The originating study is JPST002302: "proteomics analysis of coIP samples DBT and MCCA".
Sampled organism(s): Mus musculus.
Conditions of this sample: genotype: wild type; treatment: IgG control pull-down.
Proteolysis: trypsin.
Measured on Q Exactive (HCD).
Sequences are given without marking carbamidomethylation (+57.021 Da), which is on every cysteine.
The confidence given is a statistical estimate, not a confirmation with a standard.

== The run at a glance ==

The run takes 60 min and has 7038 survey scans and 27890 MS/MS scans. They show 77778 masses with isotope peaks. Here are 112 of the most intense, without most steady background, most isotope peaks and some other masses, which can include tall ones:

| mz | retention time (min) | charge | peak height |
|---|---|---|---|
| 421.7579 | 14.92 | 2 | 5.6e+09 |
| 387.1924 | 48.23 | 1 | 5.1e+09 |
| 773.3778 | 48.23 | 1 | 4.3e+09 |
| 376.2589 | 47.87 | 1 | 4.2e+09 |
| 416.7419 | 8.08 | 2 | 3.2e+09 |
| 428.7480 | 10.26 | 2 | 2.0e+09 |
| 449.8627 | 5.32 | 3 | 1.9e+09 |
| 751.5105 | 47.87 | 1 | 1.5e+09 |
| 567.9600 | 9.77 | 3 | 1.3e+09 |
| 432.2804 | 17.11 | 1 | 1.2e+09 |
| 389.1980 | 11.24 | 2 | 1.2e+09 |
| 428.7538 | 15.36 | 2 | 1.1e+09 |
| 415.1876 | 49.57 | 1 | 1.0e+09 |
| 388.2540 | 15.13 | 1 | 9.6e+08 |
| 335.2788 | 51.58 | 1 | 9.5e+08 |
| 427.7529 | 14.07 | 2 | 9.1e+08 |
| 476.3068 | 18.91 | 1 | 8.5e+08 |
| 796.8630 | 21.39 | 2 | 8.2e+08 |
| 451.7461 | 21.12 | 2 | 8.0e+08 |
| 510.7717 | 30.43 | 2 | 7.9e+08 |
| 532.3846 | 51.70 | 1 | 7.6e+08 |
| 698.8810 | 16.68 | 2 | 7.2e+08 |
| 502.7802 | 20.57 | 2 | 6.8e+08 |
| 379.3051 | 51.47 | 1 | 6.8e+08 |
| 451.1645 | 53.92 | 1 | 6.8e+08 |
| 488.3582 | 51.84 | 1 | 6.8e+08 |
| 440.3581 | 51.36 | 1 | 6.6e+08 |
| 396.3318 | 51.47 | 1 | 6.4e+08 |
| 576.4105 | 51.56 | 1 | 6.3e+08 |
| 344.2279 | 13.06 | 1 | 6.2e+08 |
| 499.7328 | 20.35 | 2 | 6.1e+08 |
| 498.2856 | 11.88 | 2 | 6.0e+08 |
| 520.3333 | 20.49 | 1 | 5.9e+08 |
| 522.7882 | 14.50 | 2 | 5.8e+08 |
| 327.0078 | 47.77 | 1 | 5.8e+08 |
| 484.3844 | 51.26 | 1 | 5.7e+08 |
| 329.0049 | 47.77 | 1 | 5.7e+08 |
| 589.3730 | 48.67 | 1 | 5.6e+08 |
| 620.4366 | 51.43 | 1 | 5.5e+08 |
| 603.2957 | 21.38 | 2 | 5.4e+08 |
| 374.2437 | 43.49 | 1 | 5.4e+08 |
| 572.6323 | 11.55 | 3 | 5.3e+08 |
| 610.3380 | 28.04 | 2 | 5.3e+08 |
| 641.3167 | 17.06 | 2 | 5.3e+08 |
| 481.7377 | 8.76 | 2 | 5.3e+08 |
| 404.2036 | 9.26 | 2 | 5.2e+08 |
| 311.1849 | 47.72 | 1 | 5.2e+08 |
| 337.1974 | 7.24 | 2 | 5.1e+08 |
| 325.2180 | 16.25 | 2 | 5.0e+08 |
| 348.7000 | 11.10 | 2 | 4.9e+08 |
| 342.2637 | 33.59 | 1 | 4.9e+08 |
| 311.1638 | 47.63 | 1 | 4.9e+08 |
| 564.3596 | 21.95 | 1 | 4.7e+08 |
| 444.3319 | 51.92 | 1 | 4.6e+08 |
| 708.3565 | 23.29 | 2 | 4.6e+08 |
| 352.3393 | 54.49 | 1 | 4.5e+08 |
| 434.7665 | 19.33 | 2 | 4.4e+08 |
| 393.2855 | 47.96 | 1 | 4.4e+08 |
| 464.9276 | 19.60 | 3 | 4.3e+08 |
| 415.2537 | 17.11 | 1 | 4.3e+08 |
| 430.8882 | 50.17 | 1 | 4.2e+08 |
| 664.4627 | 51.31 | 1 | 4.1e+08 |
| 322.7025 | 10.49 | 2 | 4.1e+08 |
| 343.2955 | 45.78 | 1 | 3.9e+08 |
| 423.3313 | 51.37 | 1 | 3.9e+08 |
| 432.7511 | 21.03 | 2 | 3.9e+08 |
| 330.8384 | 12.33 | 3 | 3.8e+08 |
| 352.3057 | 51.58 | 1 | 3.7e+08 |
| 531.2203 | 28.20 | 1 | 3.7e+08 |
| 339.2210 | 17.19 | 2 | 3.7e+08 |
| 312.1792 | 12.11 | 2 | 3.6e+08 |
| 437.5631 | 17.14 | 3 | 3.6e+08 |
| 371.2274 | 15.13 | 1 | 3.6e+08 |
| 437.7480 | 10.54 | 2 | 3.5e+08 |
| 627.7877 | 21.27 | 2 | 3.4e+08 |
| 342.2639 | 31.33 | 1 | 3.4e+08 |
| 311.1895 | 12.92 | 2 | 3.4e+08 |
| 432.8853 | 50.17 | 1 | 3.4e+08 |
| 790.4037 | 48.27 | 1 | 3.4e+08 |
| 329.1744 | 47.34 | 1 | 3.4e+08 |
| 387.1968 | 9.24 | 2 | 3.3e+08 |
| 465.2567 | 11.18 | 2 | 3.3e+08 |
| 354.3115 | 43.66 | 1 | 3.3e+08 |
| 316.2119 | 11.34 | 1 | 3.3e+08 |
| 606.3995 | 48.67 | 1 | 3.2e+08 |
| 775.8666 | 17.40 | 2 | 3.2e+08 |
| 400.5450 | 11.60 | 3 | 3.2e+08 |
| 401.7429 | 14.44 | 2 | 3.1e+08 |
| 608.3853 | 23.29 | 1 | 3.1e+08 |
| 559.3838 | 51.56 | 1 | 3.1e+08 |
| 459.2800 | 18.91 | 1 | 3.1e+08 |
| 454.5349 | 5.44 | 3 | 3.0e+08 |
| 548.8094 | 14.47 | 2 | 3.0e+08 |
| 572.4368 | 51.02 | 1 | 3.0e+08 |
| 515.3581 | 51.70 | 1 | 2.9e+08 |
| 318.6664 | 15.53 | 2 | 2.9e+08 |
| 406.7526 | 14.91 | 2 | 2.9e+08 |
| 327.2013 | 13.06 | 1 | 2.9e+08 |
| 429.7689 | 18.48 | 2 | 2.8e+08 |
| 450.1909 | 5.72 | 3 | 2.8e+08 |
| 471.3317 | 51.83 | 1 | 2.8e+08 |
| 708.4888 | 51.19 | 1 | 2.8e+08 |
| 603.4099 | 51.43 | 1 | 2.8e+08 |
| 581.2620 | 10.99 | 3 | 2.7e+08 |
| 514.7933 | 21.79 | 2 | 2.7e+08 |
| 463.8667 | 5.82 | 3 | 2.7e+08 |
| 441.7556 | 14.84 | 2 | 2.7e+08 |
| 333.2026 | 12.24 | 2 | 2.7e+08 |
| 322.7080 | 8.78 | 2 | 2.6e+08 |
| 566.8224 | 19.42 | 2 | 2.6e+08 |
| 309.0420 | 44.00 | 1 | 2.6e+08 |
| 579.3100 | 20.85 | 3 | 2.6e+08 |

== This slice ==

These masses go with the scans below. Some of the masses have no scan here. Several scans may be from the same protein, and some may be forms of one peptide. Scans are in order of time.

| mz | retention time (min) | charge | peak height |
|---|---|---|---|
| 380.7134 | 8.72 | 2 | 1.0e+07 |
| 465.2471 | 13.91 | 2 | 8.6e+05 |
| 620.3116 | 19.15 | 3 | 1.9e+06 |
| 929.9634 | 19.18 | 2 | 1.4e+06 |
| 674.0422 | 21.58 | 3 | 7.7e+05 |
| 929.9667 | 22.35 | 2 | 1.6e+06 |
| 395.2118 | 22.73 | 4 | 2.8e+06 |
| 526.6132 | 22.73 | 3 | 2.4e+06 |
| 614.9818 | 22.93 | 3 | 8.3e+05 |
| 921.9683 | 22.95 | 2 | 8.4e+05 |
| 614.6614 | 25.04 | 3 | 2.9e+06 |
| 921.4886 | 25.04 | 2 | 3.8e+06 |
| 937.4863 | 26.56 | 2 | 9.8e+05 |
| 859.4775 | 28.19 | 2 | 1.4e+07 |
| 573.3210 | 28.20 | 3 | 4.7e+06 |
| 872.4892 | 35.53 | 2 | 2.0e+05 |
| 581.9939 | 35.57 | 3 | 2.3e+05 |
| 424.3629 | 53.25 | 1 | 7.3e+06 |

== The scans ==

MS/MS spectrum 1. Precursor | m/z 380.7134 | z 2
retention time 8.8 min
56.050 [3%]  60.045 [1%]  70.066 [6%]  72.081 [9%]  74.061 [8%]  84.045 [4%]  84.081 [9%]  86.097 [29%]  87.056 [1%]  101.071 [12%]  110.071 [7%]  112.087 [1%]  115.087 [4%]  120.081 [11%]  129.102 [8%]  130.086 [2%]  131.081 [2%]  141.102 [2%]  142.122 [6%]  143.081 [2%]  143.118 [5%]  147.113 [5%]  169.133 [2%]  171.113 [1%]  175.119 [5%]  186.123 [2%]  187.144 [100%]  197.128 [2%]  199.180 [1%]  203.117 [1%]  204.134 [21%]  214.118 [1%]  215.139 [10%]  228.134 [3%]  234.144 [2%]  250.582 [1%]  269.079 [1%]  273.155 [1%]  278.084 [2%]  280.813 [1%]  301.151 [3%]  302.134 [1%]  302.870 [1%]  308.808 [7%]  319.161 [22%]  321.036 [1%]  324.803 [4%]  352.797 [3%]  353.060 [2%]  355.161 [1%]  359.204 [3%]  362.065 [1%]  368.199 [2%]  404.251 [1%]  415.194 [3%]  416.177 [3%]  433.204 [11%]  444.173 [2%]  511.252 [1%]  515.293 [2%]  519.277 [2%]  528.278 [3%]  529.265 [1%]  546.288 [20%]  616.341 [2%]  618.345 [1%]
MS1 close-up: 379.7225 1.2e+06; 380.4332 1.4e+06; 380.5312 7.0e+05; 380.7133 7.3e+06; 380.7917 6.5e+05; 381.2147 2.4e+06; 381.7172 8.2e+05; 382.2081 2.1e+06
Explained peaks:
  74.061 a(1)+
  84.081 imm. K-NH3
  86.097 imm. L/I
  87.056 imm. N
  129.102 y(1)-H2O+
  130.086 y(1)-NH3+
  147.113 y(1)+
  186.123 y(2)-H2O+
  187.144 a(2)+
  197.128 b(2)-H2O+
  204.134 y(2)+
  215.139 b(2)+
  228.134 int. LN
  301.151 y(3)-H2O+
  302.134 y(3)-NH3+
  319.161 y(3)+
  415.194 y(4)-H2O+
  416.177 y(4)-NH3+
  433.204 y(4)+
  529.265 y(5)-NH3+
  546.288 y(5)+
Likeliest peptide: TILNN[+0.9840]GK [high, 99%]
From: Carbonic anhydrase 3 (Ca3, P16015)

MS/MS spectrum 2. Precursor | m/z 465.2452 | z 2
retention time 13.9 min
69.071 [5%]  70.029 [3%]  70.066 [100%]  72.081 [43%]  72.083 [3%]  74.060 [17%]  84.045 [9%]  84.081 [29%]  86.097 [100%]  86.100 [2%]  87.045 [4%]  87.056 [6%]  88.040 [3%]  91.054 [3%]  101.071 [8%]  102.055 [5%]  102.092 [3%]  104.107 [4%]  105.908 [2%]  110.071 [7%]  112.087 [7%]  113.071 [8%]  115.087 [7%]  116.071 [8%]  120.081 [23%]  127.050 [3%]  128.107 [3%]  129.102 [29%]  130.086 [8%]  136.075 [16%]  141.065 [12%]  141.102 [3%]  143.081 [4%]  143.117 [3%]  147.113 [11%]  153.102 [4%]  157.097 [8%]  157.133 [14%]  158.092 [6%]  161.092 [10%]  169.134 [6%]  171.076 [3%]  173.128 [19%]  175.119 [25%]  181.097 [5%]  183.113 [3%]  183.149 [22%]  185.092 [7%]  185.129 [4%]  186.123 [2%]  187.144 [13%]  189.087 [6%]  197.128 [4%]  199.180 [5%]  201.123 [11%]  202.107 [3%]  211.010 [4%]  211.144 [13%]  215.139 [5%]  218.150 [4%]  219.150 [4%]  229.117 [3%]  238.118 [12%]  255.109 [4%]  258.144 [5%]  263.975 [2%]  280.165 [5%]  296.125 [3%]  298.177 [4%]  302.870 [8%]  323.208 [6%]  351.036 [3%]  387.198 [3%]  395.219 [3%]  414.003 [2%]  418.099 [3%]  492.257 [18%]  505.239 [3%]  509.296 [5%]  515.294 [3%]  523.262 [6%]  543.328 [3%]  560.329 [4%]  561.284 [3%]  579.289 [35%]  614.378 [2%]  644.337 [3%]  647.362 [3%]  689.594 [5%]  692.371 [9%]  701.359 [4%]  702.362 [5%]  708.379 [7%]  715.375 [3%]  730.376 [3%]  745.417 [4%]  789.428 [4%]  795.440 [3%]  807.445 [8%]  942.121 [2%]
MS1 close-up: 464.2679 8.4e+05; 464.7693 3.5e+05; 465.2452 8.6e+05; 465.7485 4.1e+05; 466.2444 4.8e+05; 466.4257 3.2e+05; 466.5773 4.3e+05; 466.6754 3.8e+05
Explained peaks:
  70.066 imm. P
  84.045 b(1)+
  86.097 imm. L/I
  112.087 imm. R-NH3
  113.071 a(2)+
  136.075 imm. Y
  141.065 b(2)+
  158.092 y(1)-NH3+
  175.119 y(1)+
  238.118 b(3)+
  258.144 int. LSG
  280.165 int. PLS-H2O
  298.177 int. PLS
  395.219 y(7)++
  492.257 y(4)+
  561.284 y(5)-H2O+
  579.289 y(5)+
  692.371 y(6)+
  789.428 y(7)+
Likeliest peptide: [+26.0157]-GGPLSGPYR [medium, 80%]
From: Carbonic anhydrase 3 (Ca3, P16015), if the peptide is right

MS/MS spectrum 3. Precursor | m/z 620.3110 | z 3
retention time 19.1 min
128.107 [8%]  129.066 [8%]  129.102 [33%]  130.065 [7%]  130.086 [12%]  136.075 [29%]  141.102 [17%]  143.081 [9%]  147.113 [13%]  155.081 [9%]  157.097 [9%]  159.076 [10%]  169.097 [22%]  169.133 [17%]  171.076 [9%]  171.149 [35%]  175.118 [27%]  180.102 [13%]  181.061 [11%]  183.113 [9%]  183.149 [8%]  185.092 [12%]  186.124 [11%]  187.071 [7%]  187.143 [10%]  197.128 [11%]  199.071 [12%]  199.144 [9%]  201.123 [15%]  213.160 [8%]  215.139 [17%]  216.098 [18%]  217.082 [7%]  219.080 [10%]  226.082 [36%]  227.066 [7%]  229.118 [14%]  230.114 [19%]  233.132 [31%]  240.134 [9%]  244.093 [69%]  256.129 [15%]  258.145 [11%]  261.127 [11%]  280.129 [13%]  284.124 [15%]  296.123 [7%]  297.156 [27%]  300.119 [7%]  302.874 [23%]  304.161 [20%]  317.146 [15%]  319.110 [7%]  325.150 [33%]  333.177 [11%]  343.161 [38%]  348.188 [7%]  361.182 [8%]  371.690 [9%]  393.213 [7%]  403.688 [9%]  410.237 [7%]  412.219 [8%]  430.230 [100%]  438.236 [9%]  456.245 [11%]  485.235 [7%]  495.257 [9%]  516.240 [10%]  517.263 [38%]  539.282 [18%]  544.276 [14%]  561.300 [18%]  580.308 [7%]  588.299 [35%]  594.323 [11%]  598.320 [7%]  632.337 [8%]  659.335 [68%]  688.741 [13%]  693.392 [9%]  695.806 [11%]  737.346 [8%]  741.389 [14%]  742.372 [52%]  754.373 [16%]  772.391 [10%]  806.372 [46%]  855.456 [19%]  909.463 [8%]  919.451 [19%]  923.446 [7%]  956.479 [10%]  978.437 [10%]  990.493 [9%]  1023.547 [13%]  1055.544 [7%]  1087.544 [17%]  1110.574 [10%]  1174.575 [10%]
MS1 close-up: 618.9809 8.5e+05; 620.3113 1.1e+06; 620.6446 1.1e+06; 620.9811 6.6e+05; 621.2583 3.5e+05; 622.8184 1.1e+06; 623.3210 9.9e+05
Explained peaks: none
Likeliest peptide: unknown

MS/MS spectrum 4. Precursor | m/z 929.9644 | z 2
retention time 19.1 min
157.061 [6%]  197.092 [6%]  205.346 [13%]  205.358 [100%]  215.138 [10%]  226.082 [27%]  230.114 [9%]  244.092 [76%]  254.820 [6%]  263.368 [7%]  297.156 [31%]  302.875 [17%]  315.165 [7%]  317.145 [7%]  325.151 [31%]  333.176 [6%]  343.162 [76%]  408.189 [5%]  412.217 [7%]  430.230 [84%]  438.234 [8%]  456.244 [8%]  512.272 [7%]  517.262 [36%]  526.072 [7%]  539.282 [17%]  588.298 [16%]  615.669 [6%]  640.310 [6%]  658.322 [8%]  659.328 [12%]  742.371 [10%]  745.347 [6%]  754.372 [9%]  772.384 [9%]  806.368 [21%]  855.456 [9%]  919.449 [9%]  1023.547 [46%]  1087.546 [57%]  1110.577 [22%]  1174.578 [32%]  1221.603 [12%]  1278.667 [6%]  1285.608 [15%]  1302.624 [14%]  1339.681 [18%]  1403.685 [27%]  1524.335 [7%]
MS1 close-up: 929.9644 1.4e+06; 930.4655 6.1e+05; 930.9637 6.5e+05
Explained peaks: none
Likeliest peptide: unidentified

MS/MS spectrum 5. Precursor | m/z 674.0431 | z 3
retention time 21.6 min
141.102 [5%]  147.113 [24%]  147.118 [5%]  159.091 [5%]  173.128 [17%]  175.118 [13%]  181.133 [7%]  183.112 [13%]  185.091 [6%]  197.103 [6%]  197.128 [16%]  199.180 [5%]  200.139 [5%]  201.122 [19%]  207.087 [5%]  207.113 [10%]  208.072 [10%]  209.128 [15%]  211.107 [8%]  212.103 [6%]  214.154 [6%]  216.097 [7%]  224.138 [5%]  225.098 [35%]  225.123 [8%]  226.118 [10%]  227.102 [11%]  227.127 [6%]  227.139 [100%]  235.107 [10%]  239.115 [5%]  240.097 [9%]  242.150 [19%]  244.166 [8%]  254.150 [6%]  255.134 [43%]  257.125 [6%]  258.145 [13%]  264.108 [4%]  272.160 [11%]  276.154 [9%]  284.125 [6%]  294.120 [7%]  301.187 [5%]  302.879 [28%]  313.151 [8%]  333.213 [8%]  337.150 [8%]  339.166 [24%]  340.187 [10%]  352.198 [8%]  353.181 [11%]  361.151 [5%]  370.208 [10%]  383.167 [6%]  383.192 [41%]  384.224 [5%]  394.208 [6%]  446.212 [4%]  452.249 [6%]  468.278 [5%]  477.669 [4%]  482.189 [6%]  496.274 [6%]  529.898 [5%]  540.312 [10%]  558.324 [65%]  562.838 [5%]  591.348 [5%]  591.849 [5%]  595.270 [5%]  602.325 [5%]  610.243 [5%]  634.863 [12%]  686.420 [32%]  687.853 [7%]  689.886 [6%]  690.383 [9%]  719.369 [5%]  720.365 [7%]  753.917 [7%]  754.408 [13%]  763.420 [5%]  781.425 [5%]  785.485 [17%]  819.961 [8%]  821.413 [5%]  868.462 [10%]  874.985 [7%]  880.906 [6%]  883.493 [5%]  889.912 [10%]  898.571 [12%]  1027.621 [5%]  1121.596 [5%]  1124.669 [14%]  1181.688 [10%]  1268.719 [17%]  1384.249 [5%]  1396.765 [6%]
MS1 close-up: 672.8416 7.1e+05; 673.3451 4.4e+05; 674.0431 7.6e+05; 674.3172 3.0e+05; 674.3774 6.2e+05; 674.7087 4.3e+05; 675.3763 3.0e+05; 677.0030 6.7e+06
Explained peaks:
  147.113 y(1)+
  214.154 int. QL-CO
  216.097 int. QS
  226.118 int. PGA
  227.102 int. PE
  227.139 a(2)+
  242.150 int. QL
  255.134 b(2)+
  257.125 int. QQ
  258.145 int. ASV
  284.125 int. GPE
  313.151 int. PGAS
  333.213 y(3)+
  340.187 int. PEL
  370.208 int. QLQ
  383.192 b(3)+
  468.278 a(4)+
  496.274 b(4)+
  540.312 y(6)-H2O+
  558.324 y(6)+
  562.838 y(11)++
  591.348 y(12)++
  591.849 y(12)++ iso1
  634.863 y(13)++
  686.420 y(7)+
  689.886 y(14)-H2O++
  690.383 y(14)-NH3++
  753.917 y(15)-H2O++
  754.408 y(15)-NH3++
  785.485 y(8)+
  821.413 b(7)-H2O+
  874.985 y(17)-NH3++
  883.493 y(17)++
  898.571 y(9)+
  1027.621 y(10)+
  1124.669 y(11)+
  1181.688 y(12)+
  1268.719 y(13)+
Likeliest peptide: [+26.0157]-EVQLQQSGPELVKPGASVK [fairly high, 90%]
From: Ig heavy chain V region AC38 205.12 (P06330) (or a close relative)

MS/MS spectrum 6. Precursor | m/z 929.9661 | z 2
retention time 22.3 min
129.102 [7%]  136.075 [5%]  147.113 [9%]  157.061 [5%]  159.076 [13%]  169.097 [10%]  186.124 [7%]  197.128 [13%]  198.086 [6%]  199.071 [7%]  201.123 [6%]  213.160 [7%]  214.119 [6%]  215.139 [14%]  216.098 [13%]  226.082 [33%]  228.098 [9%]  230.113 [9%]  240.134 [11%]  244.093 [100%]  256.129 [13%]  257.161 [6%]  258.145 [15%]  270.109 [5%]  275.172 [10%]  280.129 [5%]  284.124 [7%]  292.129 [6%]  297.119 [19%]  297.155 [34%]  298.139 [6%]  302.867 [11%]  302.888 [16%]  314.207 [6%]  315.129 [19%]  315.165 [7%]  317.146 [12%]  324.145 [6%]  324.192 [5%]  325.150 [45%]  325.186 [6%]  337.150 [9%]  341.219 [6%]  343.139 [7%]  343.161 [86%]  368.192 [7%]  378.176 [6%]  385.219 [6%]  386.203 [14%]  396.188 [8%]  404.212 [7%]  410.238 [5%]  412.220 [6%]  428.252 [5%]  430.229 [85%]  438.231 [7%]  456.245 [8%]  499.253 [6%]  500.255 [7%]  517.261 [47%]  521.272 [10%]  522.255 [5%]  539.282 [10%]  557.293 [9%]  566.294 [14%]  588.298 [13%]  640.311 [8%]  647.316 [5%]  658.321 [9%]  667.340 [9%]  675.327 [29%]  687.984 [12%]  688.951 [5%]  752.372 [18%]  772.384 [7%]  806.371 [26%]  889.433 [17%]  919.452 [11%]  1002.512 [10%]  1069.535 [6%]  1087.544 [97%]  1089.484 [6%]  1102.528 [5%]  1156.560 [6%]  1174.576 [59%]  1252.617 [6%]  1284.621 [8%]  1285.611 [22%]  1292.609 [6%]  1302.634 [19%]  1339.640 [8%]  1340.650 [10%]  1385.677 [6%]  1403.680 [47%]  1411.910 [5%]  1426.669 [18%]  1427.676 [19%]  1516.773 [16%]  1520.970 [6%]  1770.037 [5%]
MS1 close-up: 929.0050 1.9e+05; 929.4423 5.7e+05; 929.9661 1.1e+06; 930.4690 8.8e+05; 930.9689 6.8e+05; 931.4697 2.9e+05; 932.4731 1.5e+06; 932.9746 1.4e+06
Explained peaks: none
Likeliest peptide: no confident match

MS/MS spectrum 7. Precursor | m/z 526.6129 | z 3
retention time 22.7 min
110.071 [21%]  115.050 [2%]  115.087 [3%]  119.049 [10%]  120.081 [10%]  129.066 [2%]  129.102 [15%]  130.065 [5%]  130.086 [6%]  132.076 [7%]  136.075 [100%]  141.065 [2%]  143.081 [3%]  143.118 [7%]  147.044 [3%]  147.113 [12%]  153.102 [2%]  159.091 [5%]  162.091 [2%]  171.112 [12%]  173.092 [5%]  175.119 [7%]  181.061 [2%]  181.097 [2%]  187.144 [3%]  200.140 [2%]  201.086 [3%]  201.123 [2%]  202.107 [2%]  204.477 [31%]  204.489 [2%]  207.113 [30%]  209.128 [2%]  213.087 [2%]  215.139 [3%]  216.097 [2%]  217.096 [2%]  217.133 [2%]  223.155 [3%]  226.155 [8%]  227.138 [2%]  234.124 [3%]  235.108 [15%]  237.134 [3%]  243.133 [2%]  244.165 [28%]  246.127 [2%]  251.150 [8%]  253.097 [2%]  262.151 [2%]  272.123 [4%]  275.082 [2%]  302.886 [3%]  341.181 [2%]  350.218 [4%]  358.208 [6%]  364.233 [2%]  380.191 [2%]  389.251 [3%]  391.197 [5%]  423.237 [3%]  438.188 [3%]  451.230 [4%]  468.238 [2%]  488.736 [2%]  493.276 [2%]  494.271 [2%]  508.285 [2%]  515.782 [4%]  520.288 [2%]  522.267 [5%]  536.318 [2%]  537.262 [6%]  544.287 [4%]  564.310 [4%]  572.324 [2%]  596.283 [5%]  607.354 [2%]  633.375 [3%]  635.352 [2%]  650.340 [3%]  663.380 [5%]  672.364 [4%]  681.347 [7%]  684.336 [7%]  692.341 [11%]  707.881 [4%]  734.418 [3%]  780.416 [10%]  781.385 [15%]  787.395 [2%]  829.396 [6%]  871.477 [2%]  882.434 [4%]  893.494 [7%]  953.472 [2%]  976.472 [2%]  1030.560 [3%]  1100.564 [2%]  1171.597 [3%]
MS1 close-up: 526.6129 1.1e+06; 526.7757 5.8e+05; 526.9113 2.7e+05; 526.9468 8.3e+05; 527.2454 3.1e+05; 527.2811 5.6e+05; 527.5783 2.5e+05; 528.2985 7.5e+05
Explained peaks:
  110.071 imm. H
  115.087 int. AA-CO
  129.102 y(1)-H2O+
  130.086 y(1)-NH3+
  136.075 imm. Y
  143.081 int. AA
  147.113 y(1)+
  159.091 imm. W
  173.092 int. AE-CO
  201.086 int. AE
  207.113 a(2)+
  215.139 int. EL-CO
  217.096 b(2)-H2O+
  223.155 int. LH-CO
  226.155 y(2)-H2O+
  227.138 y(2)-NH3+
  235.108 b(2)+
  237.134 int. VH
  243.133 int. EL
  244.165 y(2)+
  251.150 int. LH
  272.123 int. AAE
  350.218 int. HLV
  358.208 y(3)+
  364.233 int. LHL
  380.191 int. ELH
  438.188 int. HWN
  451.230 int. AELH
  493.276 int. ELHL
  515.782 y(8)++
  544.287 y(4)+
  572.324 y(9)++
  672.364 y(11)++
  681.347 y(5)+
  707.881 y(12)++
  780.416 y(6)+
  893.494 y(7)+
  1030.560 y(8)+
Likeliest peptide: YAAELHLVHWNPK [high, 99%]
From: Carbonic anhydrase 3 (Ca3, P16015)

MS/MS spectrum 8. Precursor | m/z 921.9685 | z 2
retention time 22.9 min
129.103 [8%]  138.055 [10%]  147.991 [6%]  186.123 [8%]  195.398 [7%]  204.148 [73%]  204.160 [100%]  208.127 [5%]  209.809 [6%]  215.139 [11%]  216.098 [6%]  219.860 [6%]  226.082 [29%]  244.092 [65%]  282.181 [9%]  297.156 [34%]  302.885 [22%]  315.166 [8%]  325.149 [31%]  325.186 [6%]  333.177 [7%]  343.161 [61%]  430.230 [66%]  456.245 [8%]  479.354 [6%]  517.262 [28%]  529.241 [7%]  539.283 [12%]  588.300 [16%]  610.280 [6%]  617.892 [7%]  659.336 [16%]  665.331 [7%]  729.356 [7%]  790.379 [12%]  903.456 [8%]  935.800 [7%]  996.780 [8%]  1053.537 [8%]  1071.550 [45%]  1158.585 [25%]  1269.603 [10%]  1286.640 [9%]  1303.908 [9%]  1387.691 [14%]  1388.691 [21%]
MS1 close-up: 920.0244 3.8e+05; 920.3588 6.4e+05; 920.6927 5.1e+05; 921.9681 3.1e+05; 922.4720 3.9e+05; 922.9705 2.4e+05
Explained peaks:
  129.103 y(1)-H2O+
  215.139 int. LT
  216.098 a(2)+
  226.082 b(2)-H2O+
  244.092 b(2)+
  282.181 int. PAI
  315.166 a(3)+
  325.149 b(3)-H2O+
  333.177 y(3)+
  343.161 b(3)+
  430.230 y(4)+
  456.245 b(4)+
  517.262 y(5)+
  539.283 b(5)-H2O+
  588.300 y(6)+
  659.336 y(7)+
  790.379 y(8)+
  903.456 y(9)+
  1071.550 y(11)+
  1158.585 y(12)+
  1269.603 y(13)-NH3+
  1286.640 y(13)+
  1387.691 y(14)+
  1388.691 y(14)+ iso1
Likeliest peptide: ENVLTQSPAIMAASPGEK [high, 99%]
From: a variant or close relative of Immunoglobulin kappa variable 4-53 (Igkv4-53, A0A0G2JFC6)

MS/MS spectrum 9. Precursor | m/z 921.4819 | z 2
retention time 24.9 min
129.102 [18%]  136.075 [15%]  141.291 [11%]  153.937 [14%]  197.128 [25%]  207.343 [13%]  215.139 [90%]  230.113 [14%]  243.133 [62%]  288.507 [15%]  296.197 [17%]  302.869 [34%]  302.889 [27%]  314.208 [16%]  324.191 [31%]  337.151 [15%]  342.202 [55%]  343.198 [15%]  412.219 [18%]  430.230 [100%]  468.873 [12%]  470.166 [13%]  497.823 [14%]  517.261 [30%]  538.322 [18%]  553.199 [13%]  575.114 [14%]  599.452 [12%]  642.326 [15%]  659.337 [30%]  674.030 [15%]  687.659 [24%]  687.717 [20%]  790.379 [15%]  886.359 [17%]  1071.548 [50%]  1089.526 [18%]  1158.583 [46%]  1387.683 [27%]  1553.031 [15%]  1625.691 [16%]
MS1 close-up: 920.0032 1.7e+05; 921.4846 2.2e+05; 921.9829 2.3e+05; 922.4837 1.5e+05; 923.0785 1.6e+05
Explained peaks:
  129.102 y(1)-H2O+
  215.139 a(2)+
  230.113 int. TQ
  243.133 b(2)+
  314.208 a(3)+
  324.191 b(3)-H2O+
  342.202 b(3)+
  343.198 int. LTQ
  412.219 y(4)-H2O+
  430.230 y(4)+
  517.261 y(5)+
  538.322 b(5)-H2O+
  659.337 y(7)+
  790.379 y(8)+
  1071.548 y(11)+
  1158.583 y(12)+
  1387.683 y(14)+
Likeliest peptide: EIVLTQSPALMAASPGEK [fairly high, 90%]
From: Immunoglobulin kappa variable 4-53 (Igkv4-53, A0A0G2JFC6)

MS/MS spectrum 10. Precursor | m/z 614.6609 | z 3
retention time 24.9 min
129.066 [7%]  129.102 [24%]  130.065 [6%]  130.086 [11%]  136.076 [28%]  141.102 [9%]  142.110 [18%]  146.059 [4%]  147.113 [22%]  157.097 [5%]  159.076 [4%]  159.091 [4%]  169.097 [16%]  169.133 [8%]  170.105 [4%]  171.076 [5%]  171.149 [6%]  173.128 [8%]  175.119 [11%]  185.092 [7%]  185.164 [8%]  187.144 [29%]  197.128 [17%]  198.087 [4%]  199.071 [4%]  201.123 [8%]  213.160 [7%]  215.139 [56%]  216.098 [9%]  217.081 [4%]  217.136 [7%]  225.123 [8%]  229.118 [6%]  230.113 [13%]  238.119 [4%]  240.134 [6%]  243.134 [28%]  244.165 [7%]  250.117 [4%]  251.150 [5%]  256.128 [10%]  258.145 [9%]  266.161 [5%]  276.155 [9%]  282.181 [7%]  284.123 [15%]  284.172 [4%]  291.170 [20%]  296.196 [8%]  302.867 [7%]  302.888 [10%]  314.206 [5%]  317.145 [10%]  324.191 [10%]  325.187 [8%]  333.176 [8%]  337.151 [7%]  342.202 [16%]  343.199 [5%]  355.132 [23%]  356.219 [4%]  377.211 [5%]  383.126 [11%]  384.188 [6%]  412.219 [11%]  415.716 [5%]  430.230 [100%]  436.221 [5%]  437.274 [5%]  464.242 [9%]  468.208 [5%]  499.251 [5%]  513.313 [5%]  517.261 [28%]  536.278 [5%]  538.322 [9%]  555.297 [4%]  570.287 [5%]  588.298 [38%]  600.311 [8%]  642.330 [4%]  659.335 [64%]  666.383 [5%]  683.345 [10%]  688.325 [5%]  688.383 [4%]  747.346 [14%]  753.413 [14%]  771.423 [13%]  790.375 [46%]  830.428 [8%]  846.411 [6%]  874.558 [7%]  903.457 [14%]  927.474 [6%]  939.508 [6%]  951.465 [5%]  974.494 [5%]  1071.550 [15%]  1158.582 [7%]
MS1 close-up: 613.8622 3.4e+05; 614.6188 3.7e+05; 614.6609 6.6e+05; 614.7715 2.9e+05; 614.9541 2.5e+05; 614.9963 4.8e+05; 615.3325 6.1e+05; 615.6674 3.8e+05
Same neutral mass as scan 9, at another charge and at about the same time. The peaks in common include scan 9's b(2)+, b(3)+, y(4)+, y(5)+, y(7)+, y(8)+, y(11)+ and y(12)+.
Explained peaks:
  129.102 y(1)-H2O+
  130.086 y(1)-NH3+
  141.102 int. PA-CO
  147.113 y(1)+
  157.097 int. SP-CO
  159.076 int. AS
  169.097 int. PA
  185.092 int. SP
  185.164 int. IV-CO
  198.087 int. QS-H2O
  213.160 int. IV
  215.139 a(2)+
  216.098 int. QS
  225.123 b(2)-H2O+
  230.113 int. TQ
  238.119 int. SPA-H2O
  243.134 b(2)+
  256.128 int. SPA
  258.145 y(2)-H2O+
  276.155 y(2)+
  282.181 int. PAL
  284.123 int. PGE
  314.206 a(3)+
  317.145 int. TQS
  324.191 b(3)-H2O+
  325.187 int. LTQ-H2O
  333.176 y(3)+
  342.202 b(3)+
  343.199 int. LTQ
  384.188 int. QSPA
  412.219 y(4)-H2O+
  430.230 y(4)+
  437.274 b(4)-H2O+
  499.251 y(5)-H2O+
  517.261 y(5)+
  536.278 y(11)++
  538.322 b(5)-H2O+
  555.297 int. PALMAA
  570.287 y(6)-H2O+
  588.298 y(6)+
  659.335 y(7)+
  666.383 b(6)-H2O+
  753.413 b(7)-H2O+
  771.423 b(7)+
  790.375 y(8)+
  903.457 y(9)+
  939.508 b(9)+
  974.494 y(10)+
  1071.550 y(11)+
  1158.582 y(12)+
Likeliest peptide: EIVLTQSPALMAASPGEK [high, 99%]
From: Immunoglobulin kappa variable 4-53 (Igkv4-53, A0A0G2JFC6)

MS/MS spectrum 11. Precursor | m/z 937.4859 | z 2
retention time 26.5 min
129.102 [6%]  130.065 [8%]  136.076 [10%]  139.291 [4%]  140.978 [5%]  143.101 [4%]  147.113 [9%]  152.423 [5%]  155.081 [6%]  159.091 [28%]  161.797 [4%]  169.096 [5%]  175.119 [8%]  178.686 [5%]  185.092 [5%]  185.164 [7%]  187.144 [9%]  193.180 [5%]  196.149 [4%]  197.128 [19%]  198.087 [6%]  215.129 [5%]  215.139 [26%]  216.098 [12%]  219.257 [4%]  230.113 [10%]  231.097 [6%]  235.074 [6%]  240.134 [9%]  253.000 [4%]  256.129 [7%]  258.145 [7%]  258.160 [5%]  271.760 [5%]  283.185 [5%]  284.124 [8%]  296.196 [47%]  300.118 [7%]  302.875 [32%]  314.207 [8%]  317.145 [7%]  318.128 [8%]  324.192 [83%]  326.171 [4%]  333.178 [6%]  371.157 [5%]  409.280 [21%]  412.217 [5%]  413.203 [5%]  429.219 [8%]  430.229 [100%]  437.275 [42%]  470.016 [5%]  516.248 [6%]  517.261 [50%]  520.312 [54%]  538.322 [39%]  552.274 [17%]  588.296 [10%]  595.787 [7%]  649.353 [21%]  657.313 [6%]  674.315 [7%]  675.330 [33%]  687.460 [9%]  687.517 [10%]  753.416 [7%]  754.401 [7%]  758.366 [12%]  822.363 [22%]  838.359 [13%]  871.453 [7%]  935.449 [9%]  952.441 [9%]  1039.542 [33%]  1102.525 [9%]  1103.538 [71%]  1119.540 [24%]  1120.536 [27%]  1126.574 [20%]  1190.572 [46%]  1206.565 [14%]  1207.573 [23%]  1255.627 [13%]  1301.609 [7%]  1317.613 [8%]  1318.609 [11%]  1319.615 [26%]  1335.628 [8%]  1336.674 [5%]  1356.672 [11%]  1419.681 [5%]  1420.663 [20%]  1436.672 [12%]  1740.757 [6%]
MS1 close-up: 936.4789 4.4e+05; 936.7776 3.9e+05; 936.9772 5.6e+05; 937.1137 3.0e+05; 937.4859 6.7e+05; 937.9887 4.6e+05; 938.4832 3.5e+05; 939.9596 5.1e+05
Relative to scan 10, this peptide measures about 32.00 Da heavier. Shared peaks include that scan's y(1)+, y(3)+, y(4)+, y(5)+ and y(6)+. Moved by the same mass, divided by the ion's charge: that scan's y(8)+ to 822.363, y(9)+ to 935.449, y(11)+ to 1103.538, y(11)++ to 552.274, y(12)+ to 1190.572.
Explained peaks:
  129.102 y(1)-H2O+
  147.113 y(1)+
  155.081 int. PG
  169.096 int. PA
  185.092 int. SP
  198.087 int. QS-H2O
  215.139 a(2)+
  216.098 int. QS
  230.113 int. TQ
  235.074 int. M[+31.9898]A
  256.129 int. SPA
  258.145 y(2)-H2O+
  284.124 int. PGE
  314.207 a(3)+
  317.145 int. TQS
  324.192 b(3)-H2O+
  333.178 y(3)+
  371.157 int. SPGE
  412.217 y(4)-H2O+
  413.203 y(4)-NH3+
  430.229 y(4)+
  437.275 b(4)-H2O+
  516.248 int. PALM[+31.9898]A
  517.261 y(5)+
  538.322 b(5)-H2O+
  552.274 y(11)++
  588.296 y(6)+
  595.787 y(12)++
  753.416 b(7)-H2O+
  754.401 b(7)-NH3+
  758.366 y(15)-NH3++
  822.363 y(8)+
  935.449 y(9)+
  1103.538 y(11)+
  1190.572 y(12)+
  1301.609 y(13)-NH3+
  1419.681 y(14)+
Likeliest peptide: EIVLTQSPALM[+31.9898]AASPGEK [fairly high, 85%]
From: Immunoglobulin kappa variable 4-53 (Igkv4-53, A0A0G2JFC6)

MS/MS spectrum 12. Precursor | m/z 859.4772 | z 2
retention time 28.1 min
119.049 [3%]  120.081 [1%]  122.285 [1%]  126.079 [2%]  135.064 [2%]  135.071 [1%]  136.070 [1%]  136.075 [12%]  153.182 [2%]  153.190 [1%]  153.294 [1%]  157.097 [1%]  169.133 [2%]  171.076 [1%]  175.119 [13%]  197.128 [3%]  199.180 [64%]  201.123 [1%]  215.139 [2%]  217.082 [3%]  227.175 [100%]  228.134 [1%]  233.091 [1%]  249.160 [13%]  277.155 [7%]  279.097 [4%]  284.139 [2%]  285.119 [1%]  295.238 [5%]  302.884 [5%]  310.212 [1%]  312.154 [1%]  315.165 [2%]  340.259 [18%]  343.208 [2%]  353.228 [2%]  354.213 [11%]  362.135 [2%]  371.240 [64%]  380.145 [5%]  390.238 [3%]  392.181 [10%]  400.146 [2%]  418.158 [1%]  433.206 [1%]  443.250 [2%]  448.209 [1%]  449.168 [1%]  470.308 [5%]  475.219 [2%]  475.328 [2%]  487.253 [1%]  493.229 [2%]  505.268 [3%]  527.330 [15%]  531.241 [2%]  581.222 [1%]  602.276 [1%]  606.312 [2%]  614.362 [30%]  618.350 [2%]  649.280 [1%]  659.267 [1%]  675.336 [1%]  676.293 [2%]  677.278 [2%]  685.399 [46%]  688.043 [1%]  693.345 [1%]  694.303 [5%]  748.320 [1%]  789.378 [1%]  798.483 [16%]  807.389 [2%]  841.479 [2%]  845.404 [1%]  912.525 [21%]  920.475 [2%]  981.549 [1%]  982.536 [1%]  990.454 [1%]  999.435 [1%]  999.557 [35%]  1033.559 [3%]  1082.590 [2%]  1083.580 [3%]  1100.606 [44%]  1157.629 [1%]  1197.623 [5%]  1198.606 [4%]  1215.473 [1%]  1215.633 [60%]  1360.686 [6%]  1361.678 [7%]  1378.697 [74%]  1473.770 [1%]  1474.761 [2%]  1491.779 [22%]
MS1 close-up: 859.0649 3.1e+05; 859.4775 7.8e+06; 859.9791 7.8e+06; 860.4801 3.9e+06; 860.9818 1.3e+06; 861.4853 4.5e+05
Explained peaks:
  136.075 imm. Y
  157.097 int. GV
  169.133 int. VP-CO
  175.119 y(1)+
  197.128 int. VP
  199.180 a(2)+
  217.082 int. DT
  227.175 b(2)+
  228.134 int. NL
  249.160 int. IY-CO
  277.155 int. IY
  279.097 int. YD
  315.165 int. SNL
  340.259 b(3)+
  353.228 y(3)-H2O+
  354.213 y(3)-NH3+
  362.135 int. YDT-H2O
  371.240 y(3)+
  380.145 int. YDT
  390.238 int. LIY
  392.181 int. IYD
  418.158 int. DTSN
  470.308 y(4)+
  493.229 int. IYDT
  505.268 int. LIYD
  527.330 y(5)+
  614.362 y(6)+
  618.350 b(5)+
  685.399 y(7)+
  798.483 y(8)+
  912.525 y(9)+
  920.475 b(8)+
  981.549 y(10)-H2O+
  982.536 y(10)-NH3+
  999.557 y(10)+
  1033.559 b(9)+
  1082.590 y(11)-H2O+
  1083.580 y(11)-NH3+
  1100.606 y(11)+
  1197.623 y(12)-H2O+
  1198.606 y(12)-NH3+
  1215.633 y(12)+
  1360.686 y(13)-H2O+
  1361.678 y(13)-NH3+
  1378.697 y(13)+
  1473.770 y(14)-H2O+
  1474.761 y(14)-NH3+
  1491.779 y(14)+
Likeliest peptide: LLIYDTSNLASGVPVR [high, 99%]
From: Immunoglobulin kappa variable 4-55 (Igkv4-55, A0A0B4J1I9)

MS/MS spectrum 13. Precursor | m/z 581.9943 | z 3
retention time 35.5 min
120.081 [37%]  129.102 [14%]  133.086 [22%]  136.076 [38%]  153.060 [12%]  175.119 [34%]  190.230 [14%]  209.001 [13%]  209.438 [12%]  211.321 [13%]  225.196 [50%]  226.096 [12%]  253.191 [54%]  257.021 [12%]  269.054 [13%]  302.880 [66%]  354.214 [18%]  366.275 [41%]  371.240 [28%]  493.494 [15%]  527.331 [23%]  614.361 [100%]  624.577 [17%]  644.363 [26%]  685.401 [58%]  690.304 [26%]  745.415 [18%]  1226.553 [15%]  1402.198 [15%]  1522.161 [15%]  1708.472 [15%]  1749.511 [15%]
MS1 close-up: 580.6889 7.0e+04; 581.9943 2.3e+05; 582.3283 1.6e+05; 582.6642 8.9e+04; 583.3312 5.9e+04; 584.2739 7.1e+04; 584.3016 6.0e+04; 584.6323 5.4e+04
Relative to scan 12, this peptide measures about 26.02 Da heavier. Shared peaks include that scan's y(1)+, y(3)+, y(5)+, y(6)+ and y(7)+. Shifted by that mass: that scan's b(2)+ to 253.191, b(3)+ to 366.275, b(5)+ to 644.363.
Explained peaks:
  136.076 imm. Y
  175.119 y(1)+
  225.196 a(2)+
  253.191 b(2)+
  354.214 y(3)-NH3+
  366.275 b(3)+
  371.240 y(3)+
  527.331 y(5)+
  614.361 y(6)+
  644.363 b(5)+
  685.401 y(7)+
  745.415 b(6)+
Likeliest peptide: [+26.0157]-LLIYDTSNLASGVPVR [fairly high, 90%]
From: Immunoglobulin kappa variable 4-55 (Igkv4-55, A0A0B4J1I9)

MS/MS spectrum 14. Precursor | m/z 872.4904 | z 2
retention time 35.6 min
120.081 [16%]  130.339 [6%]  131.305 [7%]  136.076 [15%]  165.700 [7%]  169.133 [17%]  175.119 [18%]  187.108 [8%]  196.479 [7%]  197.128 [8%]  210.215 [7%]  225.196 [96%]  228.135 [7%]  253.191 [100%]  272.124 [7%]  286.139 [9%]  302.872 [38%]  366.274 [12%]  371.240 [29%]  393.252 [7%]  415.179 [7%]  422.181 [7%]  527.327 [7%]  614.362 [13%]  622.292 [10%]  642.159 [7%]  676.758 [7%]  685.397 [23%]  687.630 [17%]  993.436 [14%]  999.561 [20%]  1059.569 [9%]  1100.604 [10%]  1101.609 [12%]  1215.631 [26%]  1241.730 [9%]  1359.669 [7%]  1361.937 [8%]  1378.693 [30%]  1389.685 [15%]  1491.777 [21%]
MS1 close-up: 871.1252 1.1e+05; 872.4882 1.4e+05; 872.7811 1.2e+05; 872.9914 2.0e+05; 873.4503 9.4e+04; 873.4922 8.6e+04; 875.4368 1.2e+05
Same neutral mass as scan 13, in a different charge state and at about the same time. Recurring here: scan 13's b(2)+, b(3)+, y(1)+, y(3)+, y(5)+, y(6)+ and y(7)+.
Explained peaks:
  136.076 imm. Y
  169.133 int. VP-CO
  175.119 y(1)+
  197.128 int. VP
  225.196 a(2)+
  228.135 int. NL
  253.191 b(2)+
  366.274 b(3)+
  371.240 y(3)+
  527.327 y(5)+
  614.362 y(6)+
  685.397 y(7)+
  999.561 y(10)+
  1059.569 b(9)+
  1100.604 y(11)+
  1101.609 y(11)+ iso1
  1215.631 y(12)+
  1378.693 y(13)+
  1491.777 y(14)+
Likeliest peptide: [+26.0157]-LLIYDTSNLASGVPVR [medium, 80%]
From: Immunoglobulin kappa variable 4-55 (Igkv4-55, A0A0B4J1I9), if the peptide is right

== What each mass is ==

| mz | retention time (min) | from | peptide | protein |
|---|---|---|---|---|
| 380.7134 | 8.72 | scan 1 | TILNN[+0.9840]GK | Ca3 |
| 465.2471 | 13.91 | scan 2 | [+26.0157]-GGPLSGPYR (uncertain) | Ca3, if the peptide is right |
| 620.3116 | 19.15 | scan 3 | unknown | - |
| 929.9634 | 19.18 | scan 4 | unknown | - |
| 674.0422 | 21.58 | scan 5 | [+26.0157]-EVQLQQSGPELVKPGASVK | Ig heavy chain V region AC38 205.12 (P06330) (or a close relative) |
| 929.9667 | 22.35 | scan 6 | unknown | - |
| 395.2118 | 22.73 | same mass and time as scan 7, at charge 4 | YAAELHLVHWNPK | Ca3 |
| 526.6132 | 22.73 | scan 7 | YAAELHLVHWNPK | Ca3 |
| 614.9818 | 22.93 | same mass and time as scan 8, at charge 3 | ENVLTQSPAIMAASPGEK | a variant or close relative of Igkv4-53 |
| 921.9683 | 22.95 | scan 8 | ENVLTQSPAIMAASPGEK | a variant or close relative of Igkv4-53 |
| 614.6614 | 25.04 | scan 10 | EIVLTQSPALMAASPGEK | Igkv4-53 |
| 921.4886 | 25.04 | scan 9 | EIVLTQSPALMAASPGEK | Igkv4-53 |
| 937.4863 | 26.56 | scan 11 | EIVLTQSPALM[+31.9898]AASPGEK | Igkv4-53 |
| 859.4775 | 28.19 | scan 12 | LLIYDTSNLASGVPVR | Igkv4-55 |
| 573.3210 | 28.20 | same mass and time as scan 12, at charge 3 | LLIYDTSNLASGVPVR | Igkv4-55 |
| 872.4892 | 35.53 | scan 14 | [+26.0157]-LLIYDTSNLASGVPVR (uncertain) | Igkv4-55, if the peptide is right |
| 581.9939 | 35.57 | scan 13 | [+26.0157]-LLIYDTSNLASGVPVR | Igkv4-55 |
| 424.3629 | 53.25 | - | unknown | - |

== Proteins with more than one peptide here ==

- Scans 1 and 7: 2 peptides of Carbonic anhydrase 3 (Ca3, P16015). These scans cover residues 58-64 and 114-126 of its 260 residues. Scan 2 may belong here too.
- Scans 8, 9, 10 and 11: 2 peptides of Immunoglobulin kappa variable 4-53 (Igkv4-53, A0A0G2JFC6) or of its close relatives.